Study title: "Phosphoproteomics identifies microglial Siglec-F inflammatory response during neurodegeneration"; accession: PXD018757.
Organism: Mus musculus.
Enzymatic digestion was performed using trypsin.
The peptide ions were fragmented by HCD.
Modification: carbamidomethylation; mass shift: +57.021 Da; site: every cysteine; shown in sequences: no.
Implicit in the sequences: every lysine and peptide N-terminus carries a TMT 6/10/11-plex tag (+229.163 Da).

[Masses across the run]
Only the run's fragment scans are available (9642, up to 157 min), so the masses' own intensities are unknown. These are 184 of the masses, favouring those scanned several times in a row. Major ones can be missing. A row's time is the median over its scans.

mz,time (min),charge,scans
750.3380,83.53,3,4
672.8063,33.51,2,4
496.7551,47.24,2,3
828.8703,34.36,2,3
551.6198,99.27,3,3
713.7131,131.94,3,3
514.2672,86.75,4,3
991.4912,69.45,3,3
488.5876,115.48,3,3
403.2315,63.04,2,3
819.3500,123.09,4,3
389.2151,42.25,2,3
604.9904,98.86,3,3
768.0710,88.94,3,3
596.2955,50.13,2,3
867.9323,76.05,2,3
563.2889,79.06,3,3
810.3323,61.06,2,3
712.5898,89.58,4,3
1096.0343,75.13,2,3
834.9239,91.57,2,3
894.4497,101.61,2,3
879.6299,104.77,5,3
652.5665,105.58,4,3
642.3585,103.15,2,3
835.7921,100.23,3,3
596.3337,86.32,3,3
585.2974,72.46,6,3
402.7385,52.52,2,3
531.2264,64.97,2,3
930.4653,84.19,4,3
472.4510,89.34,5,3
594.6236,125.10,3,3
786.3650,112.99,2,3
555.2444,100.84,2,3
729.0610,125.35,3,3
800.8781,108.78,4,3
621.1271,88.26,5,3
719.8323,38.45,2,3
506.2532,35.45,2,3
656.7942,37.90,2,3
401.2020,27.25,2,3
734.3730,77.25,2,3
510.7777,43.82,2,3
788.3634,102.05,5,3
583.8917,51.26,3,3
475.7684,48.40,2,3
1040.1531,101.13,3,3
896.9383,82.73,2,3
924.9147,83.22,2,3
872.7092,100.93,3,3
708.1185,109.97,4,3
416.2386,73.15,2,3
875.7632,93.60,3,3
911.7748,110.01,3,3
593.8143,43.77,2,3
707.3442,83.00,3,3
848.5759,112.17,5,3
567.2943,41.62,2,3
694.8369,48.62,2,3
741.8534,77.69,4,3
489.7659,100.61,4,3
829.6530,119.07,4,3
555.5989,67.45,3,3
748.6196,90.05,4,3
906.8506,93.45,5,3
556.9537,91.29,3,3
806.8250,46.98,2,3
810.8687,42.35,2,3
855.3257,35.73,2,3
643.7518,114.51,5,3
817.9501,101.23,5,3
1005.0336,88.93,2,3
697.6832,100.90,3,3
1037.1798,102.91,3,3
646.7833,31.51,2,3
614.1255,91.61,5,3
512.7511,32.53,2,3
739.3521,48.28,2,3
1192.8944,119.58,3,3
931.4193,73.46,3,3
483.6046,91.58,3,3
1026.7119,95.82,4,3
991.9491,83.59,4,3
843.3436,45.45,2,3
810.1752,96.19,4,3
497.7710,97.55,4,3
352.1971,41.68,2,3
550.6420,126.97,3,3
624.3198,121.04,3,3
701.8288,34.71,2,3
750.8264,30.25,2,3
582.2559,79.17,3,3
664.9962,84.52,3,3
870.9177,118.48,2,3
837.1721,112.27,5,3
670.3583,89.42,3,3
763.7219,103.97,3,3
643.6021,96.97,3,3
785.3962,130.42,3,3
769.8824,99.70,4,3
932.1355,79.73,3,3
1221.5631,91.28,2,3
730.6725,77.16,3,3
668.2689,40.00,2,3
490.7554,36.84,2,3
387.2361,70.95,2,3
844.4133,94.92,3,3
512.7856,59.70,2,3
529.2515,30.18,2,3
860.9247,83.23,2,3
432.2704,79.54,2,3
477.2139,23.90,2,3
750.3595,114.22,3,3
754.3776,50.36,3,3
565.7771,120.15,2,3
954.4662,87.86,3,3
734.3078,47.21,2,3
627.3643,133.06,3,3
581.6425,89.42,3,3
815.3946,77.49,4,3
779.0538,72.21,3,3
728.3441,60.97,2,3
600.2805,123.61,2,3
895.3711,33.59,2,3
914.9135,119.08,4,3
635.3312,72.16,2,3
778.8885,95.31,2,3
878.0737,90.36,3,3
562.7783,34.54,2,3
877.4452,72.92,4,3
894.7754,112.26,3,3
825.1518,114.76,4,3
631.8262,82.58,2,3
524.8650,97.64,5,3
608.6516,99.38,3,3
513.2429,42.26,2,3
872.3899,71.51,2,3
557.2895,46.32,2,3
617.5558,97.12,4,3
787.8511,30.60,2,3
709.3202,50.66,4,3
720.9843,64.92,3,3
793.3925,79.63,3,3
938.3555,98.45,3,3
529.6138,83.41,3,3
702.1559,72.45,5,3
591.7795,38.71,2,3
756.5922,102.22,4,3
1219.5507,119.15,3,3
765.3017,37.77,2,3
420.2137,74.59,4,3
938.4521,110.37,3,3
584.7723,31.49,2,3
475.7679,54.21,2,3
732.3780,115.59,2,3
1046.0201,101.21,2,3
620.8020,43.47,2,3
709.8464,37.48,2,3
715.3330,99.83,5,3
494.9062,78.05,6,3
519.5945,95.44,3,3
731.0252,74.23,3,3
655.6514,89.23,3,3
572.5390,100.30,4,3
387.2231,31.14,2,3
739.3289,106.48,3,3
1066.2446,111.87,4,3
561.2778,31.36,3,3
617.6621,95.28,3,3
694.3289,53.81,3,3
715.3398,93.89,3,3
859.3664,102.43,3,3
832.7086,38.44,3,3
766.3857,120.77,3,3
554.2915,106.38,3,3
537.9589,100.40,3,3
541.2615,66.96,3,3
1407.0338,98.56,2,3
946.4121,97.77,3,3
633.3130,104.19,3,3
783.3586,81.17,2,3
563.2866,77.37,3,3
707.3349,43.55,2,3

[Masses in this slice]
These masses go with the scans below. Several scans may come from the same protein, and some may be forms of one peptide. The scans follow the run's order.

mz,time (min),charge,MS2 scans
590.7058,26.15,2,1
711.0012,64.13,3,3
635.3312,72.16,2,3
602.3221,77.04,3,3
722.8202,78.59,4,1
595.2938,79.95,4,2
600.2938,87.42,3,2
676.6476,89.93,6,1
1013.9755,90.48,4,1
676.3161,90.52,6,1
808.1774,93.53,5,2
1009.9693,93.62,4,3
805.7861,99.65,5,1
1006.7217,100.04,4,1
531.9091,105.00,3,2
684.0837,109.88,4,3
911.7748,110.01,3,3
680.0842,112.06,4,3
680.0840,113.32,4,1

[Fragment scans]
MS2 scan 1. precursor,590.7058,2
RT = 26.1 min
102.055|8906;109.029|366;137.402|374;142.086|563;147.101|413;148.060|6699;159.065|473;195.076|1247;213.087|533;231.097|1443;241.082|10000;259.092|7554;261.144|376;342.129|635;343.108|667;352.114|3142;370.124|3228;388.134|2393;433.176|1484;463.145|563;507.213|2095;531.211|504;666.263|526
Fragment annotation: -
What it could be: unassigned

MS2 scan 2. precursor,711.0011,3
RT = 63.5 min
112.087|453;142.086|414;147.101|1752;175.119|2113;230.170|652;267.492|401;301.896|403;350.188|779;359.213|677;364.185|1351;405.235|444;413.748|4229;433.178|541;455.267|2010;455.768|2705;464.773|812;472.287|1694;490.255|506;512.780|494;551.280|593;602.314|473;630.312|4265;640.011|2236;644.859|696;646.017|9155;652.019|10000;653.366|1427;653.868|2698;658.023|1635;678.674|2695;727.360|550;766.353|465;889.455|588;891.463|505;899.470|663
Fragment annotation: Imm-R-NH3 = 112.087, y(1) = 175.119, cleaved tag = 230.170, b(1) = 359.213, y(7)-NH3++ = 405.235, y(7)++ = 413.748, y(4) = 472.287, b(2) = 490.255, y(9)-H3PO4++ = 512.780, b(4)-H3PO4 = 630.312, y(12)-H3PO4++ = 653.366, b(5)-H3PO4 = 727.360
What it could be: {"EMGT(+79.97)PLADT(+79.97)PTRPVTR": 0.98}
From: Dihydropyrimidinase-related protein 5 (Dpysl5, Q9EQF6)

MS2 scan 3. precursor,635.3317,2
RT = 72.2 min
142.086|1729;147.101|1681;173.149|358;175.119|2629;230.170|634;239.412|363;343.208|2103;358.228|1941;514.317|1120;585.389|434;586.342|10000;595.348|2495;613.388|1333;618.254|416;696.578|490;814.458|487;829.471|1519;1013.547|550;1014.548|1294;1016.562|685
Fragment annotation: y(1) = 175.119, cleaved tag = 230.170, y(3) = 343.208, b(1) = 358.228, b(3) = 514.317, a(4) = 585.389, precursor-H3PO4++ = 586.342, b(4) = 613.388, y(8)-H3PO4 = 814.458, b(6)-H3PO4 = 829.471
What it could be: {"QVGVFS(+79.97)PAR": 0.99}
From: [F-actin]-monooxygenase MICAL3 (Mical3, Q8CJ19)

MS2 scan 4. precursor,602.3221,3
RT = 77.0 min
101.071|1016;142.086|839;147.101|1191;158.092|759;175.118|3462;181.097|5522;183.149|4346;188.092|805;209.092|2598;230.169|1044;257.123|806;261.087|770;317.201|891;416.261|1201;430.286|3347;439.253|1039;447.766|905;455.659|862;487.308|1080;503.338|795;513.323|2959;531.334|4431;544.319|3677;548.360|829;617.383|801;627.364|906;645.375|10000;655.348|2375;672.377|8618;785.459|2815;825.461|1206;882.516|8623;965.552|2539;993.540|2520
Fragment annotation: Imm-Q = 101.071, y(1)-NH3 = 158.092, y(1) = 175.118, cleaved tag = 230.169, int. QQ = 257.123, b(1) = 317.201, y(3) = 416.261, b(2) = 430.286, a(3) = 503.338, b(3)-H2O = 513.323, b(3) = 531.334, y(4) = 544.319, a(4) = 617.383, b(4)-H2O = 627.364, b(4) = 645.375, y(5)-NH3 = 655.348, y(5) = 672.377, y(6) = 785.459, b(6)-H3PO4 = 825.461, y(7) = 882.516, y(8)-H3PO4 = 965.552
What it could be: {"SLTNPT(+79.97)PIQQQLR": 0.99}
From: RAS protein activator like 2 (Rasal2, E9PW37)

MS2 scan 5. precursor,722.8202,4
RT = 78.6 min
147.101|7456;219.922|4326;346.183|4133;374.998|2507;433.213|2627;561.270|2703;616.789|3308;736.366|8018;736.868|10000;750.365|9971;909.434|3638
Fragment annotation: y(4) = 346.183, y(5) = 433.213, b(3) = 561.270, b(10)++ = 616.789, b(13)++ = 750.365
What it could be: {"DSEGDSQGARPGLPY(+79.97)GLSDDESGGGR": 0.35, "DSEGDSQGARPGLPYGLS(+79.97)DDESGGGR": 0.20, "none of these": 0.45}
From: Zinc finger protein 513 (Znf513, Q6PD29), if the peptide is right

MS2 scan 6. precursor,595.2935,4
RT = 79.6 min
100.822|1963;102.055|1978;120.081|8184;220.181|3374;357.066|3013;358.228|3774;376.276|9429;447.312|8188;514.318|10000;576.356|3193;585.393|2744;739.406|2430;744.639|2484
Fragment annotation: Imm-E = 102.055, Imm-F = 120.081, b(1) = 358.228, y(1) = 376.276, y(2) = 447.312, b(3) = 514.318, y(3) = 576.356
What it could be: {"QVGVFS(+79.97)PARS(+79.97)PGTEEAK": 0.75, "QVGVFS(+79.97)PARSPGT(+79.97)EEAK": 0.10, "QVGVFSPARS(+79.97)PGT(+79.97)EEAK": 0.05}
From: [F-actin]-monooxygenase MICAL3 (Mical3, Q8CJ19)

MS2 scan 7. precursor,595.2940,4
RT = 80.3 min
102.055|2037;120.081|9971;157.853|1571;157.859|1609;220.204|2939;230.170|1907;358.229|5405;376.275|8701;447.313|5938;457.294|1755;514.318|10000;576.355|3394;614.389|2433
Fragment annotation: Imm-E = 102.055, Imm-F = 120.081, cleaved tag = 230.170, b(1) = 358.229, y(1) = 376.275, y(2) = 447.313, b(2) = 457.294, b(3) = 514.318, y(3) = 576.355
What it could be: {"QVGVFS(+79.97)PARS(+79.97)PGTEEAK": 0.75, "QVGVFS(+79.97)PARSPGT(+79.97)EEAK": 0.10, "QVGVFSPARS(+79.97)PGT(+79.97)EEAK": 0.05}
From: [F-actin]-monooxygenase MICAL3 (Mical3, Q8CJ19)

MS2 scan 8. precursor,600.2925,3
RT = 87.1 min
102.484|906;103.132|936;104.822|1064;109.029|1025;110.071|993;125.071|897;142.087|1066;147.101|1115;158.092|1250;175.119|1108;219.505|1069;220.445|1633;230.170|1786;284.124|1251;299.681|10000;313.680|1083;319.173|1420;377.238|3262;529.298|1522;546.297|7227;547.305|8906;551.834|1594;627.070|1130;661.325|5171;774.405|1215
Fragment annotation: y(1)-NH3 = 158.092, y(1) = 175.119, cleaved tag = 230.170, int. PGE = 284.124, y(3) = 319.173, b(1) = 377.238, y(6) = 546.297, b(3)-H3PO4 = 547.305, y(7) = 661.325, y(8) = 774.405
What it could be: {"FST(+79.97)PPGELDGGISGR": 0.70, "FS(+79.97)TPPGELDGGISGR": 0.25}
From: BCL11 transcription factor A (Bcl11a, Q9QYE3)

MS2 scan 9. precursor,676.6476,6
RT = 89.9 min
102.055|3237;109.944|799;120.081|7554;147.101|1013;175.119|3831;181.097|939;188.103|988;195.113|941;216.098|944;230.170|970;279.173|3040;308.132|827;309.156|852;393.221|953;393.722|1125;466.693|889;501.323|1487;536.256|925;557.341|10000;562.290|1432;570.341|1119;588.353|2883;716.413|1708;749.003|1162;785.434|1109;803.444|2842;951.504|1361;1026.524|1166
Fragment annotation: Imm-E = 102.055, Imm-F = 120.081, y(1) = 175.119, int. SQ-CO = 188.103, int. PP = 195.113, int. SQ = 216.098, cleaved tag = 230.170, y(5)++ = 279.173, int. PPN = 309.156, b(3) = 501.323, y(5) = 557.341, y(10)++ = 562.290, b(4)-H2O = 570.341, b(4) = 588.353, b(5) = 716.413, b(6)-H2O = 785.434, b(6) = 803.444, y(9) = 1026.524
What it could be: {"TLGSQSFNTSDSTM(+15.99)LT(+79.97)PPSS(+79.97)PPPPPPPNEEPATLR via the M+2 peak": 0.10, "TLGSQSFNTSDS(+79.97)TM(+15.99)LTPPSS(+79.97)PPPPPPPNEEPATLR via the M+2 peak": 0.05, "TLGSQSFNTS(+79.97)DSTM(+15.99)LTPPSS(+79.97)PPPPPPPNEEPATLR via the M+2 peak": 0.05, "TLGSQSFNTSDSTM(+15.99)LTPPS(+79.97)S(+79.97)PPPPPPPNEEPATLR via the M+2 peak": 0.05, "none of these": 0.75}
From: [F-actin]-monooxygenase MICAL3 (Mical3, Q8CJ19), if the peptide is right

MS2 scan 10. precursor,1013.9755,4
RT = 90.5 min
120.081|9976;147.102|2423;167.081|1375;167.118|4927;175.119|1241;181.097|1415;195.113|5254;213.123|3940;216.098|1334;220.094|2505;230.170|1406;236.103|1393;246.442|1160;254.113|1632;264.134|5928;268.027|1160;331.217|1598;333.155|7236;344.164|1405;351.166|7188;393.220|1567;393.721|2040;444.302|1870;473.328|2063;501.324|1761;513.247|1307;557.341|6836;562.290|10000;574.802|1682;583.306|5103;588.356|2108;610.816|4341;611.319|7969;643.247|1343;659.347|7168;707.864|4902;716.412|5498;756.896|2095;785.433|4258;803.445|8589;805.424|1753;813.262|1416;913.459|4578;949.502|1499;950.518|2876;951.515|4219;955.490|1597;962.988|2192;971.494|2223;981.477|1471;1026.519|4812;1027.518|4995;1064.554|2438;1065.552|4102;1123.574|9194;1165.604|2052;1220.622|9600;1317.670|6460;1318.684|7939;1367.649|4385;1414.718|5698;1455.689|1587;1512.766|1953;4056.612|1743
Fragment annotation: Imm-F = 120.081, int. PP-CO = 167.118, y(1) = 175.119, int. PP = 195.113, int. SQ = 216.098, cleaved tag = 230.170, b(1) = 331.217, b(2) = 444.302, a(3) = 473.328, b(3) = 501.324, y(5) = 557.341, y(10)++ = 562.290, b(4) = 588.356, y(11)++ = 610.816, int. PPSS(+79.97)PP = 643.247, y(12)++ = 659.347, y(13)++ = 707.864, b(5) = 716.412, b(6)-H2O = 785.433, b(6) = 803.445, b(7) = 950.518, y(9) = 1026.519, y(9) M+1 = 1027.518, b(8) = 1064.554, y(10) = 1123.574, b(9) = 1165.604, y(11) = 1220.622, y(12) = 1317.670, y(12) M+1 = 1318.684, b(11) = 1367.649, y(13) = 1414.718
What it could be: {"TLGSQSFNTSDSTM(+15.99)LT(+79.97)PPSS(+79.97)PPPPPPPNEEPATLR": 0.30, "TLGSQSFNTSDSTM(+15.99)LTPPS(+79.97)S(+79.97)PPPPPPPNEEPATLR": 0.15, "TLGSQSFNTSDSTM(+15.99)LT(+79.97)PPS(+79.97)SPPPPPPPNEEPATLR": 0.10, "TLGSQSFNTSDST(+79.97)M(+15.99)LTPPSS(+79.97)PPPPPPPNEEPATLR": 0.05, "none of these": 0.40}
From: [F-actin]-monooxygenase MICAL3 (Mical3, Q8CJ19), if the peptide is right

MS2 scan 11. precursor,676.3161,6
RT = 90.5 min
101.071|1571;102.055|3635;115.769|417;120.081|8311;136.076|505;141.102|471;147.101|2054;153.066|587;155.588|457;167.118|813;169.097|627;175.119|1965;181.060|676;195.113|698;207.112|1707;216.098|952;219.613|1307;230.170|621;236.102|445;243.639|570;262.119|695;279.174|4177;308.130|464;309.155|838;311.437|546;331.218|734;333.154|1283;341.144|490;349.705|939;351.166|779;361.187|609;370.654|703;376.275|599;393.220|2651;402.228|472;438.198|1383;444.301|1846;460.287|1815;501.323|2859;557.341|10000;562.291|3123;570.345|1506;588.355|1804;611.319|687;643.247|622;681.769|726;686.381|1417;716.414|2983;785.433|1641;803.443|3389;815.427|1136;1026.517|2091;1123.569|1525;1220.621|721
Fragment annotation: Imm-Q = 101.071, Imm-E = 102.055, Imm-F = 120.081, int. PA-CO = 141.102, int. PP-CO = 167.118, int. PA = 169.097, y(1) = 175.119, int. PP = 195.113, int. SQ = 216.098, cleaved tag = 230.170, int. FN = 262.119, y(5)++ = 279.174, int. PPN = 309.155, b(1) = 331.218, int. PNE = 341.144, int. PPNE = 438.198, b(2) = 444.301, y(4) = 460.287, b(3) = 501.323, y(5) = 557.341, y(10)++ = 562.291, b(4)-H2O = 570.345, b(4) = 588.355, int. PPSS(+79.97)PP = 643.247, y(6) = 686.381, b(5) = 716.414, b(6)-H2O = 785.433, b(6) = 803.443, y(7) = 815.427, y(9) = 1026.517, y(10) = 1123.569, y(11) = 1220.621
What it could be: {"TLGSQSFNTSDSTM(+15.99)LT(+79.97)PPSS(+79.97)PPPPPPPNEEPATLR": 0.15, "TLGSQSFNTS(+79.97)DSTM(+15.99)LTPPSS(+79.97)PPPPPPPNEEPATLR": 0.05, "TLGSQSFNTSDS(+79.97)TM(+15.99)LTPPSS(+79.97)PPPPPPPNEEPATLR": 0.05, "TLGSQSFNT(+79.97)SDSTM(+15.99)LTPPSS(+79.97)PPPPPPPNEEPATLR": 0.05, "none of these": 0.70}
From: [F-actin]-monooxygenase MICAL3 (Mical3, Q8CJ19), if the peptide is right

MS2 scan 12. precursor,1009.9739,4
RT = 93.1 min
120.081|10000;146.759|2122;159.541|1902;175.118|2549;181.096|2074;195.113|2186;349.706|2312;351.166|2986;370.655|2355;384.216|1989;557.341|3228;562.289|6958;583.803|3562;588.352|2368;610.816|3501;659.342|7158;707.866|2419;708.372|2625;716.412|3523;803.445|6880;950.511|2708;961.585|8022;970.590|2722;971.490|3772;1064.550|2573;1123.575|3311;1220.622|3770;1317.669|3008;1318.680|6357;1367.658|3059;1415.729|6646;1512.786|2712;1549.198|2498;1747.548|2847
Fragment annotation: Imm-F = 120.081, y(1) = 175.118, int. PP = 195.113, y(5) = 557.341, y(10)++ = 562.289, b(4) = 588.352, y(11)++ = 610.816, y(12)++ = 659.342, y(13)++ = 707.866, y(13)++ M+1 = 708.372, b(5) = 716.412, b(6) = 803.445, b(7) = 950.511, b(8) = 1064.550, y(10) = 1123.575, y(11) = 1220.622, y(12) = 1317.669, b(11) = 1367.658
What it could be: {"TLGSQSFNTSDSTMLT(+79.97)PPSS(+79.97)PPPPPPPNEEPATLR": 0.35, "TLGSQSFNTSDSTMLTPPS(+79.97)S(+79.97)PPPPPPPNEEPATLR": 0.15, "TLGSQSFNTSDS(+79.97)TMLTPPSS(+79.97)PPPPPPPNEEPATLR": 0.10, "TLGSQSFNTSDST(+79.97)MLTPPSS(+79.97)PPPPPPPNEEPATLR": 0.05, "none of these": 0.35}
From: [F-actin]-monooxygenase MICAL3 (Mical3, Q8CJ19), if the peptide is right

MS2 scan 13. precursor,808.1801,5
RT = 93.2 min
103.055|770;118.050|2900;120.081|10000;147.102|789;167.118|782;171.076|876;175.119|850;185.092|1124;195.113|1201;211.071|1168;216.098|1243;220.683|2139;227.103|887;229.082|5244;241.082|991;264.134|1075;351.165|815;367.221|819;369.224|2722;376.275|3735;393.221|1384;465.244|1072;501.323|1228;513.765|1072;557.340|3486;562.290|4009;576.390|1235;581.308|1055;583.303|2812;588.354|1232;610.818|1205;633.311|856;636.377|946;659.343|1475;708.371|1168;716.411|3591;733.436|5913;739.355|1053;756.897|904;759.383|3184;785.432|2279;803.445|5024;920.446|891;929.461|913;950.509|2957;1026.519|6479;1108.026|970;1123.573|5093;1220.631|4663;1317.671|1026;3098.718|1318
Fragment annotation: Imm-F = 120.081, int. PP-CO = 167.118, y(1) = 175.119, int. PS = 185.092, int. PP = 195.113, int. SQ = 216.098, int. EP = 227.103, b(3) = 501.323, y(9)++ = 513.765, y(5) = 557.340, y(10)++ = 562.290, b(4) = 588.354, y(11)++ = 610.818, y(12)++ = 659.343, b(5) = 716.411, b(6)-H2O = 785.432, b(6) = 803.445, y(8) = 929.461, b(7) = 950.509, y(9) = 1026.519, y(10) = 1123.573, y(11) = 1220.631, y(12) = 1317.671
What it could be: {"TLGSQSFNTSDSTMLT(+79.97)PPSS(+79.97)PPPPPPPNEEPATLR": 0.20, "TLGSQSFNTSDS(+79.97)TMLTPPSS(+79.97)PPPPPPPNEEPATLR": 0.10, "TLGSQSFNTS(+79.97)DSTMLTPPSS(+79.97)PPPPPPPNEEPATLR": 0.10, "TLGSQSFNTSDSTMLTPPS(+79.97)S(+79.97)PPPPPPPNEEPATLR": 0.10, "none of these": 0.50}
From: [F-actin]-monooxygenase MICAL3 (Mical3, Q8CJ19), if the peptide is right

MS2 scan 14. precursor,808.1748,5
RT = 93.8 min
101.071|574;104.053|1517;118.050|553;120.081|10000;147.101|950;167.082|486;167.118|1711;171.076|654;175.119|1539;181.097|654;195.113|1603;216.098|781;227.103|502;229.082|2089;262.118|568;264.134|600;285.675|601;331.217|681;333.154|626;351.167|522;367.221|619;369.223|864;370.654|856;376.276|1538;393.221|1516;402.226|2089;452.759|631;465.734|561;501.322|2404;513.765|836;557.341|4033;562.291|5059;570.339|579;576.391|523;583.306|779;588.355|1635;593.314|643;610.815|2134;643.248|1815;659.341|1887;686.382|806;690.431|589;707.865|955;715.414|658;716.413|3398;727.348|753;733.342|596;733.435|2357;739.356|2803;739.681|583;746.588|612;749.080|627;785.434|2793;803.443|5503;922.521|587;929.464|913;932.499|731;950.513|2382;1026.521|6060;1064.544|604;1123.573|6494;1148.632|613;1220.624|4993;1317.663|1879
Fragment annotation: Imm-Q = 101.071, Imm-M = 104.053, Imm-F = 120.081, int. PP-CO = 167.118, y(1) = 175.119, int. PP = 195.113, int. SQ = 216.098, int. EP = 227.103, int. FN = 262.118, b(1) = 331.217, b(3) = 501.322, y(9)++ = 513.765, y(5) = 557.341, y(10)++ = 562.291, b(4)-H2O = 570.339, b(4) = 588.355, y(11)++ = 610.815, int. PPSS(+79.97)PP = 643.248, y(12)++ = 659.341, y(6) = 686.382, y(13)++ = 707.865, b(5) = 716.413, b(6)-H2O = 785.434, b(6) = 803.443, a(7) = 922.521, y(8) = 929.464, b(7)-H2O = 932.499, b(7) = 950.513, y(9) = 1026.521, b(8) = 1064.544, y(10) = 1123.573, y(11) = 1220.624, y(12) = 1317.663
What it could be: {"TLGSQSFNTSDSTMLT(+79.97)PPSS(+79.97)PPPPPPPNEEPATLR": 0.15, "TLGSQSFNTS(+79.97)DSTMLTPPSS(+79.97)PPPPPPPNEEPATLR": 0.10, "TLGSQSFNTSDS(+79.97)TMLTPPSS(+79.97)PPPPPPPNEEPATLR": 0.10, "TLGSQSFNTS(+79.97)DSTMLT(+79.97)PPSSPPPPPPPNEEPATLR": 0.10, "none of these": 0.55}
From: [F-actin]-monooxygenase MICAL3 (Mical3, Q8CJ19), if the peptide is right

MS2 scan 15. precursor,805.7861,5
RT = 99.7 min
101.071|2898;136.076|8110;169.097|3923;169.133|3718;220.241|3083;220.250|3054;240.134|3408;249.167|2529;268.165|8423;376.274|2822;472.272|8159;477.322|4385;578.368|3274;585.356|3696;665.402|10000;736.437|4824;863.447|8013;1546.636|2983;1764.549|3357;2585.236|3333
Fragment annotation: Imm-Q = 101.071, Imm-Y = 136.076, int. PA = 169.097, int. PAA = 240.134, int. APV = 268.165, y(1) = 376.274, b(3) = 472.272, y(2) = 477.322, y(3) = 578.368, b(4) = 585.356, y(4) = 665.402, y(5) = 736.437, b(6) = 863.447
What it could be: {"AGNLYDIS(+79.97)EDNSLQELDQPAAPVAVS(+79.97)SNASTTK via the M+1 peak": 0.25, "AGNLYDISEDNSLQELDQPAAPVAVS(+79.97)S(+79.97)NASTTK via the M+1 peak": 0.15, "AGNLYDIS(+79.97)EDNSLQELDQPAAPVAVSS(+79.97)NASTTK via the M+1 peak": 0.15, "AGNLYDISEDNS(+79.97)LQELDQPAAPVAVS(+79.97)SNASTTK via the M+1 peak": 0.15, "none of these": 0.30}
From: Glutamate receptor ionotropic, NMDA 2B (Grin2b, Q01097), if the peptide is right

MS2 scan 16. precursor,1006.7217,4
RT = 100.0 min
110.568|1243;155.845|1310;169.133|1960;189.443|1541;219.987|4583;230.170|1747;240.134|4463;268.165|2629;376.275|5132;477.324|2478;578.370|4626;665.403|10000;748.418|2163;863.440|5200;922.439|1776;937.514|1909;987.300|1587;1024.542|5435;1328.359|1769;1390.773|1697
Fragment annotation: cleaved tag = 230.170, int. PAA = 240.134, int. APV = 268.165, y(1) = 376.275, y(2) = 477.324, y(3) = 578.370, y(4) = 665.403, b(5) = 748.418, b(6) = 863.440, y(7) = 937.514, y(8) = 1024.542, y(12) = 1390.773
What it could be: {"AGNLYDIS(+79.97)EDNS(+79.97)LQELDQPAAPVAVSSNASTTK": 0.90}
From: Glutamate receptor ionotropic, NMDA 2B (Grin2b, Q01097)

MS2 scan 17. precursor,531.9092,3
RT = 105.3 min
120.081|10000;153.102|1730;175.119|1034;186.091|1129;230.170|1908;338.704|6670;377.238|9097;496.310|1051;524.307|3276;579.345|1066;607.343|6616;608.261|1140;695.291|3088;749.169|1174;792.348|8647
Fragment annotation: Imm-F = 120.081, y(1) = 175.119, cleaved tag = 230.170, b(1) = 377.238, a(2) = 496.310, b(2) = 524.307, b(3)-H3PO4 = 607.343, y(4) = 608.261, y(5) = 695.291, y(6) = 792.348
What it could be: {"FFT(+79.97)PPSCWSR": 0.99}
From: [F-actin]-monooxygenase MICAL3 (Mical3, Q8CJ19)

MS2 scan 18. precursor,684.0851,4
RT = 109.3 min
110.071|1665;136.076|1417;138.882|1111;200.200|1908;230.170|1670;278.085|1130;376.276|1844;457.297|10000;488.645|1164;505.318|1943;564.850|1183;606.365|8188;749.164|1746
Fragment annotation: Imm-H = 110.071, Imm-Y = 136.076, cleaved tag = 230.170, y(1) = 376.276, b(2) = 457.297, y(2) = 505.318, y(3) = 606.365
What it could be: {"INPYM(+15.99)SS(+79.97)PCHIEM(+15.99)ILTEK": 0.45, "INPYM(+15.99)S(+79.97)SPCHIEM(+15.99)ILTEK": 0.10, "INPY(+79.97)M(+15.99)SSPCHIEM(+15.99)ILTEK": 0.05, "none of these": 0.40}
From: Large ribosomal subunit protein uL22 (Rpl17, Q9CPR4), if the peptide is right

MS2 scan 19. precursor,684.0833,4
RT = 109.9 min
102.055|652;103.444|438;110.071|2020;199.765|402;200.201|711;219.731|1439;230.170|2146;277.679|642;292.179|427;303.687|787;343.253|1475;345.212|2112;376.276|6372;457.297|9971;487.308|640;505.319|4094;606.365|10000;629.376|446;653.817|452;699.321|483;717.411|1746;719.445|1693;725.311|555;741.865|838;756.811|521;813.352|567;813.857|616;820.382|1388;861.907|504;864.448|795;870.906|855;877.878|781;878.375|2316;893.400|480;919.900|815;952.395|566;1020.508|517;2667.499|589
Fragment annotation: Imm-E = 102.055, Imm-H = 110.071, cleaved tag = 230.170, y(3)++ = 303.687, b(1) = 343.253, y(1) = 376.276, b(2) = 457.297, y(2)-H2O = 487.308, y(2) = 505.319, y(3) = 606.365, b(4) = 717.411, y(4) = 719.445, b(10)++ = 756.811, b(11)++ = 813.352, b(11)++ M+1 = 813.857, b(5) = 864.448, b(12)++ = 877.878, b(7)-H3PO4 = 1020.508
What it could be: {"INPYM(+15.99)SS(+79.97)PCHIEM(+15.99)ILTEK": 0.80, "INPYM(+15.99)S(+79.97)SPCHIEM(+15.99)ILTEK": 0.15}
From: Large ribosomal subunit protein uL22 (Rpl17, Q9CPR4)

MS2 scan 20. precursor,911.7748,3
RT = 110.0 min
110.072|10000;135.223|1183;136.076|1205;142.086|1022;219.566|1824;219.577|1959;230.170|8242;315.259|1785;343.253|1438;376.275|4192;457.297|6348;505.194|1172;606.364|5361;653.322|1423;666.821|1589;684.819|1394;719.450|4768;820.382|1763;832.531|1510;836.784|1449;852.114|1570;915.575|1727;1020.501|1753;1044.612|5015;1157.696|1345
Fragment annotation: Imm-H = 110.072, Imm-Y = 136.076, cleaved tag = 230.170, a(1) = 315.259, b(1) = 343.253, y(1) = 376.275, b(2) = 457.297, y(3) = 606.364, y(4) = 719.450, y(5) = 832.531, y(6)-CH4SO = 915.575, b(7)-H3PO4 = 1020.501, y(7)-CH4SO = 1044.612, y(8)-CH4SO = 1157.696
What it could be: {"INPYM(+15.99)SS(+79.97)PCHIEM(+15.99)ILTEK": 0.55, "INPYM(+15.99)S(+79.97)SPCHIEM(+15.99)ILTEK": 0.35}
From: Large ribosomal subunit protein uL22 (Rpl17, Q9CPR4)

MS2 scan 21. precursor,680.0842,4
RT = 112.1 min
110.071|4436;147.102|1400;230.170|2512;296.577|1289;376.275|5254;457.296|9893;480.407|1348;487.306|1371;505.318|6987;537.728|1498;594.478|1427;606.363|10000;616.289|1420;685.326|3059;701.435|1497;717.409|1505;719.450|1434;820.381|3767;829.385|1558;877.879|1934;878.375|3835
Fragment annotation: Imm-H = 110.071, cleaved tag = 230.170, y(1) = 376.275, b(2) = 457.296, y(2)-H2O = 487.306, y(2) = 505.318, y(3) = 606.363, y(4)-H2O = 701.435, b(4) = 717.409, y(4) = 719.450, b(12)++ = 877.879, b(12)++ M+1 = 878.375
What it could be: {"INPYM(+15.99)SS(+79.97)PCHIEMILTEK": 0.65, "INPYM(+15.99)S(+79.97)SPCHIEMILTEK": 0.15, "none of these": 0.20}
From: Large ribosomal subunit protein uL22 (Rpl17, Q9CPR4)

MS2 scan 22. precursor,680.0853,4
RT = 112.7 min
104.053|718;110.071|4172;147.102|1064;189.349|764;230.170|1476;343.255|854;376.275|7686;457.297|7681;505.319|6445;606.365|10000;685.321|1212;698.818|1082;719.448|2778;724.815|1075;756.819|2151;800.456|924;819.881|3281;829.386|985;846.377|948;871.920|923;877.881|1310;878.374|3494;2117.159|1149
Fragment annotation: Imm-M = 104.053, Imm-H = 110.071, cleaved tag = 230.170, b(1) = 343.255, y(1) = 376.275, b(2) = 457.297, y(2) = 505.319, y(3) = 606.365, y(4) = 719.448, b(10)++ = 756.819, b(5)-CH4SO = 800.456, b(12)++ = 877.881
What it could be: {"INPYM(+15.99)SS(+79.97)PCHIEMILTEK": 0.55, "INPY(+79.97)M(+15.99)SSPCHIEMILTEK": 0.20, "INPYM(+15.99)S(+79.97)SPCHIEMILTEK": 0.15}
From: Large ribosomal subunit protein uL22 (Rpl17, Q9CPR4)

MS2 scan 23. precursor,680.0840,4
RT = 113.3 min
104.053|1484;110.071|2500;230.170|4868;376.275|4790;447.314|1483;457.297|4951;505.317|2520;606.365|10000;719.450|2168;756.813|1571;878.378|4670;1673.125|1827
Fragment annotation: Imm-M = 104.053, Imm-H = 110.071, cleaved tag = 230.170, y(1) = 376.275, b(2) = 457.297, y(2) = 505.317, y(3) = 606.365, y(4) = 719.450, b(10)++ = 756.813
What it could be: {"INPYM(+15.99)SS(+79.97)PCHIEMILTEK": 0.55, "INPY(+79.97)M(+15.99)SSPCHIEMILTEK": 0.20, "INPYM(+15.99)S(+79.97)SPCHIEMILTEK": 0.10, "none of these": 0.15}
From: Large ribosomal subunit protein uL22 (Rpl17, Q9CPR4)

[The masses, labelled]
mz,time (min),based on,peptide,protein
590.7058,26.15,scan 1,unlabelled,-
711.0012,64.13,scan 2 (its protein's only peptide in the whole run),EMGT(+79.97)PLADT(+79.97)PTRPVTR,Dpysl5 (rests on one peptide)
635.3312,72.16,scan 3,QVGVFS(+79.97)PAR,Mical3
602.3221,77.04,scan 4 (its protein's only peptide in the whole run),SLTNPT(+79.97)PIQQQLR,Rasal2 (rests on one peptide)
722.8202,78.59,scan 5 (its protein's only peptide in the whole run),DSEGDSQGARPGLPY(+79.97)GLSDDESGGGR (only a guess),"Znf513, if the peptide is right (rests on one peptide)"
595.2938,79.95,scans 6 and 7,QVGVFS(+79.97)PARS(+79.97)PGTEEAK (site uncertain),Mical3
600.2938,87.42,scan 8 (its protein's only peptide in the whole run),FST(+79.97)PPGELDGGISGR (site uncertain),Bcl11a (rests on one peptide)
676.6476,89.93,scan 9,TLGSQSFNTSDSTM(+15.99)LT(+79.97)PPSS(+79.97)PPPPPPPNEEPATLR via the M+2 peak (only a guess),"Mical3, if the peptide is right"
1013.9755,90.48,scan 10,TLGSQSFNTSDSTM(+15.99)LT(+79.97)PPSS(+79.97)PPPPPPPNEEPATLR (only a guess),"Mical3, if the peptide is right"
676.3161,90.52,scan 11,TLGSQSFNTSDSTM(+15.99)LT(+79.97)PPSS(+79.97)PPPPPPPNEEPATLR (only a guess),"Mical3, if the peptide is right"
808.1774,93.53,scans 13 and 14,TLGSQSFNTSDSTMLT(+79.97)PPSS(+79.97)PPPPPPPNEEPATLR (only a guess),"Mical3, if the peptide is right"
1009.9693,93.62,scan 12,TLGSQSFNTSDSTMLT(+79.97)PPSS(+79.97)PPPPPPPNEEPATLR (only a guess),"Mical3, if the peptide is right"
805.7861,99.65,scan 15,AGNLYDIS(+79.97)EDNSLQELDQPAAPVAVS(+79.97)SNASTTK via the M+1 peak (only a guess),"Grin2b, if the peptide is right"
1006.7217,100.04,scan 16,AGNLYDIS(+79.97)EDNS(+79.97)LQELDQPAAPVAVSSNASTTK,Grin2b
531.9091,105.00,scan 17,FFT(+79.97)PPSCWSR,Mical3
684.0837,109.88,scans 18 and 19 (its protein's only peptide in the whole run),INPYM(+15.99)SS(+79.97)PCHIEM(+15.99)ILTEK (site uncertain),Rpl17 (rests on one peptide)
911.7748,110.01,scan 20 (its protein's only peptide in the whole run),INPYM(+15.99)SS(+79.97)PCHIEM(+15.99)ILTEK (site uncertain),Rpl17 (rests on one peptide)
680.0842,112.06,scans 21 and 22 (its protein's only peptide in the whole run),INPYM(+15.99)SS(+79.97)PCHIEMILTEK (site uncertain),Rpl17 (rests on one peptide)
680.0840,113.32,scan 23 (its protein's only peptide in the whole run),INPYM(+15.99)SS(+79.97)PCHIEMILTEK (site uncertain),Rpl17 (rests on one peptide)

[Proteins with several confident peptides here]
- Scans 3, 6, 7 and 17: 3 peptides of [F-actin]-monooxygenase MICAL3 (Mical3, Q8CJ19). These scans cover residues 1162-1178 and 1543-1552 of its 1993 residues. Scans 9, 10, 11, 12, 13 and 14 may belong here too.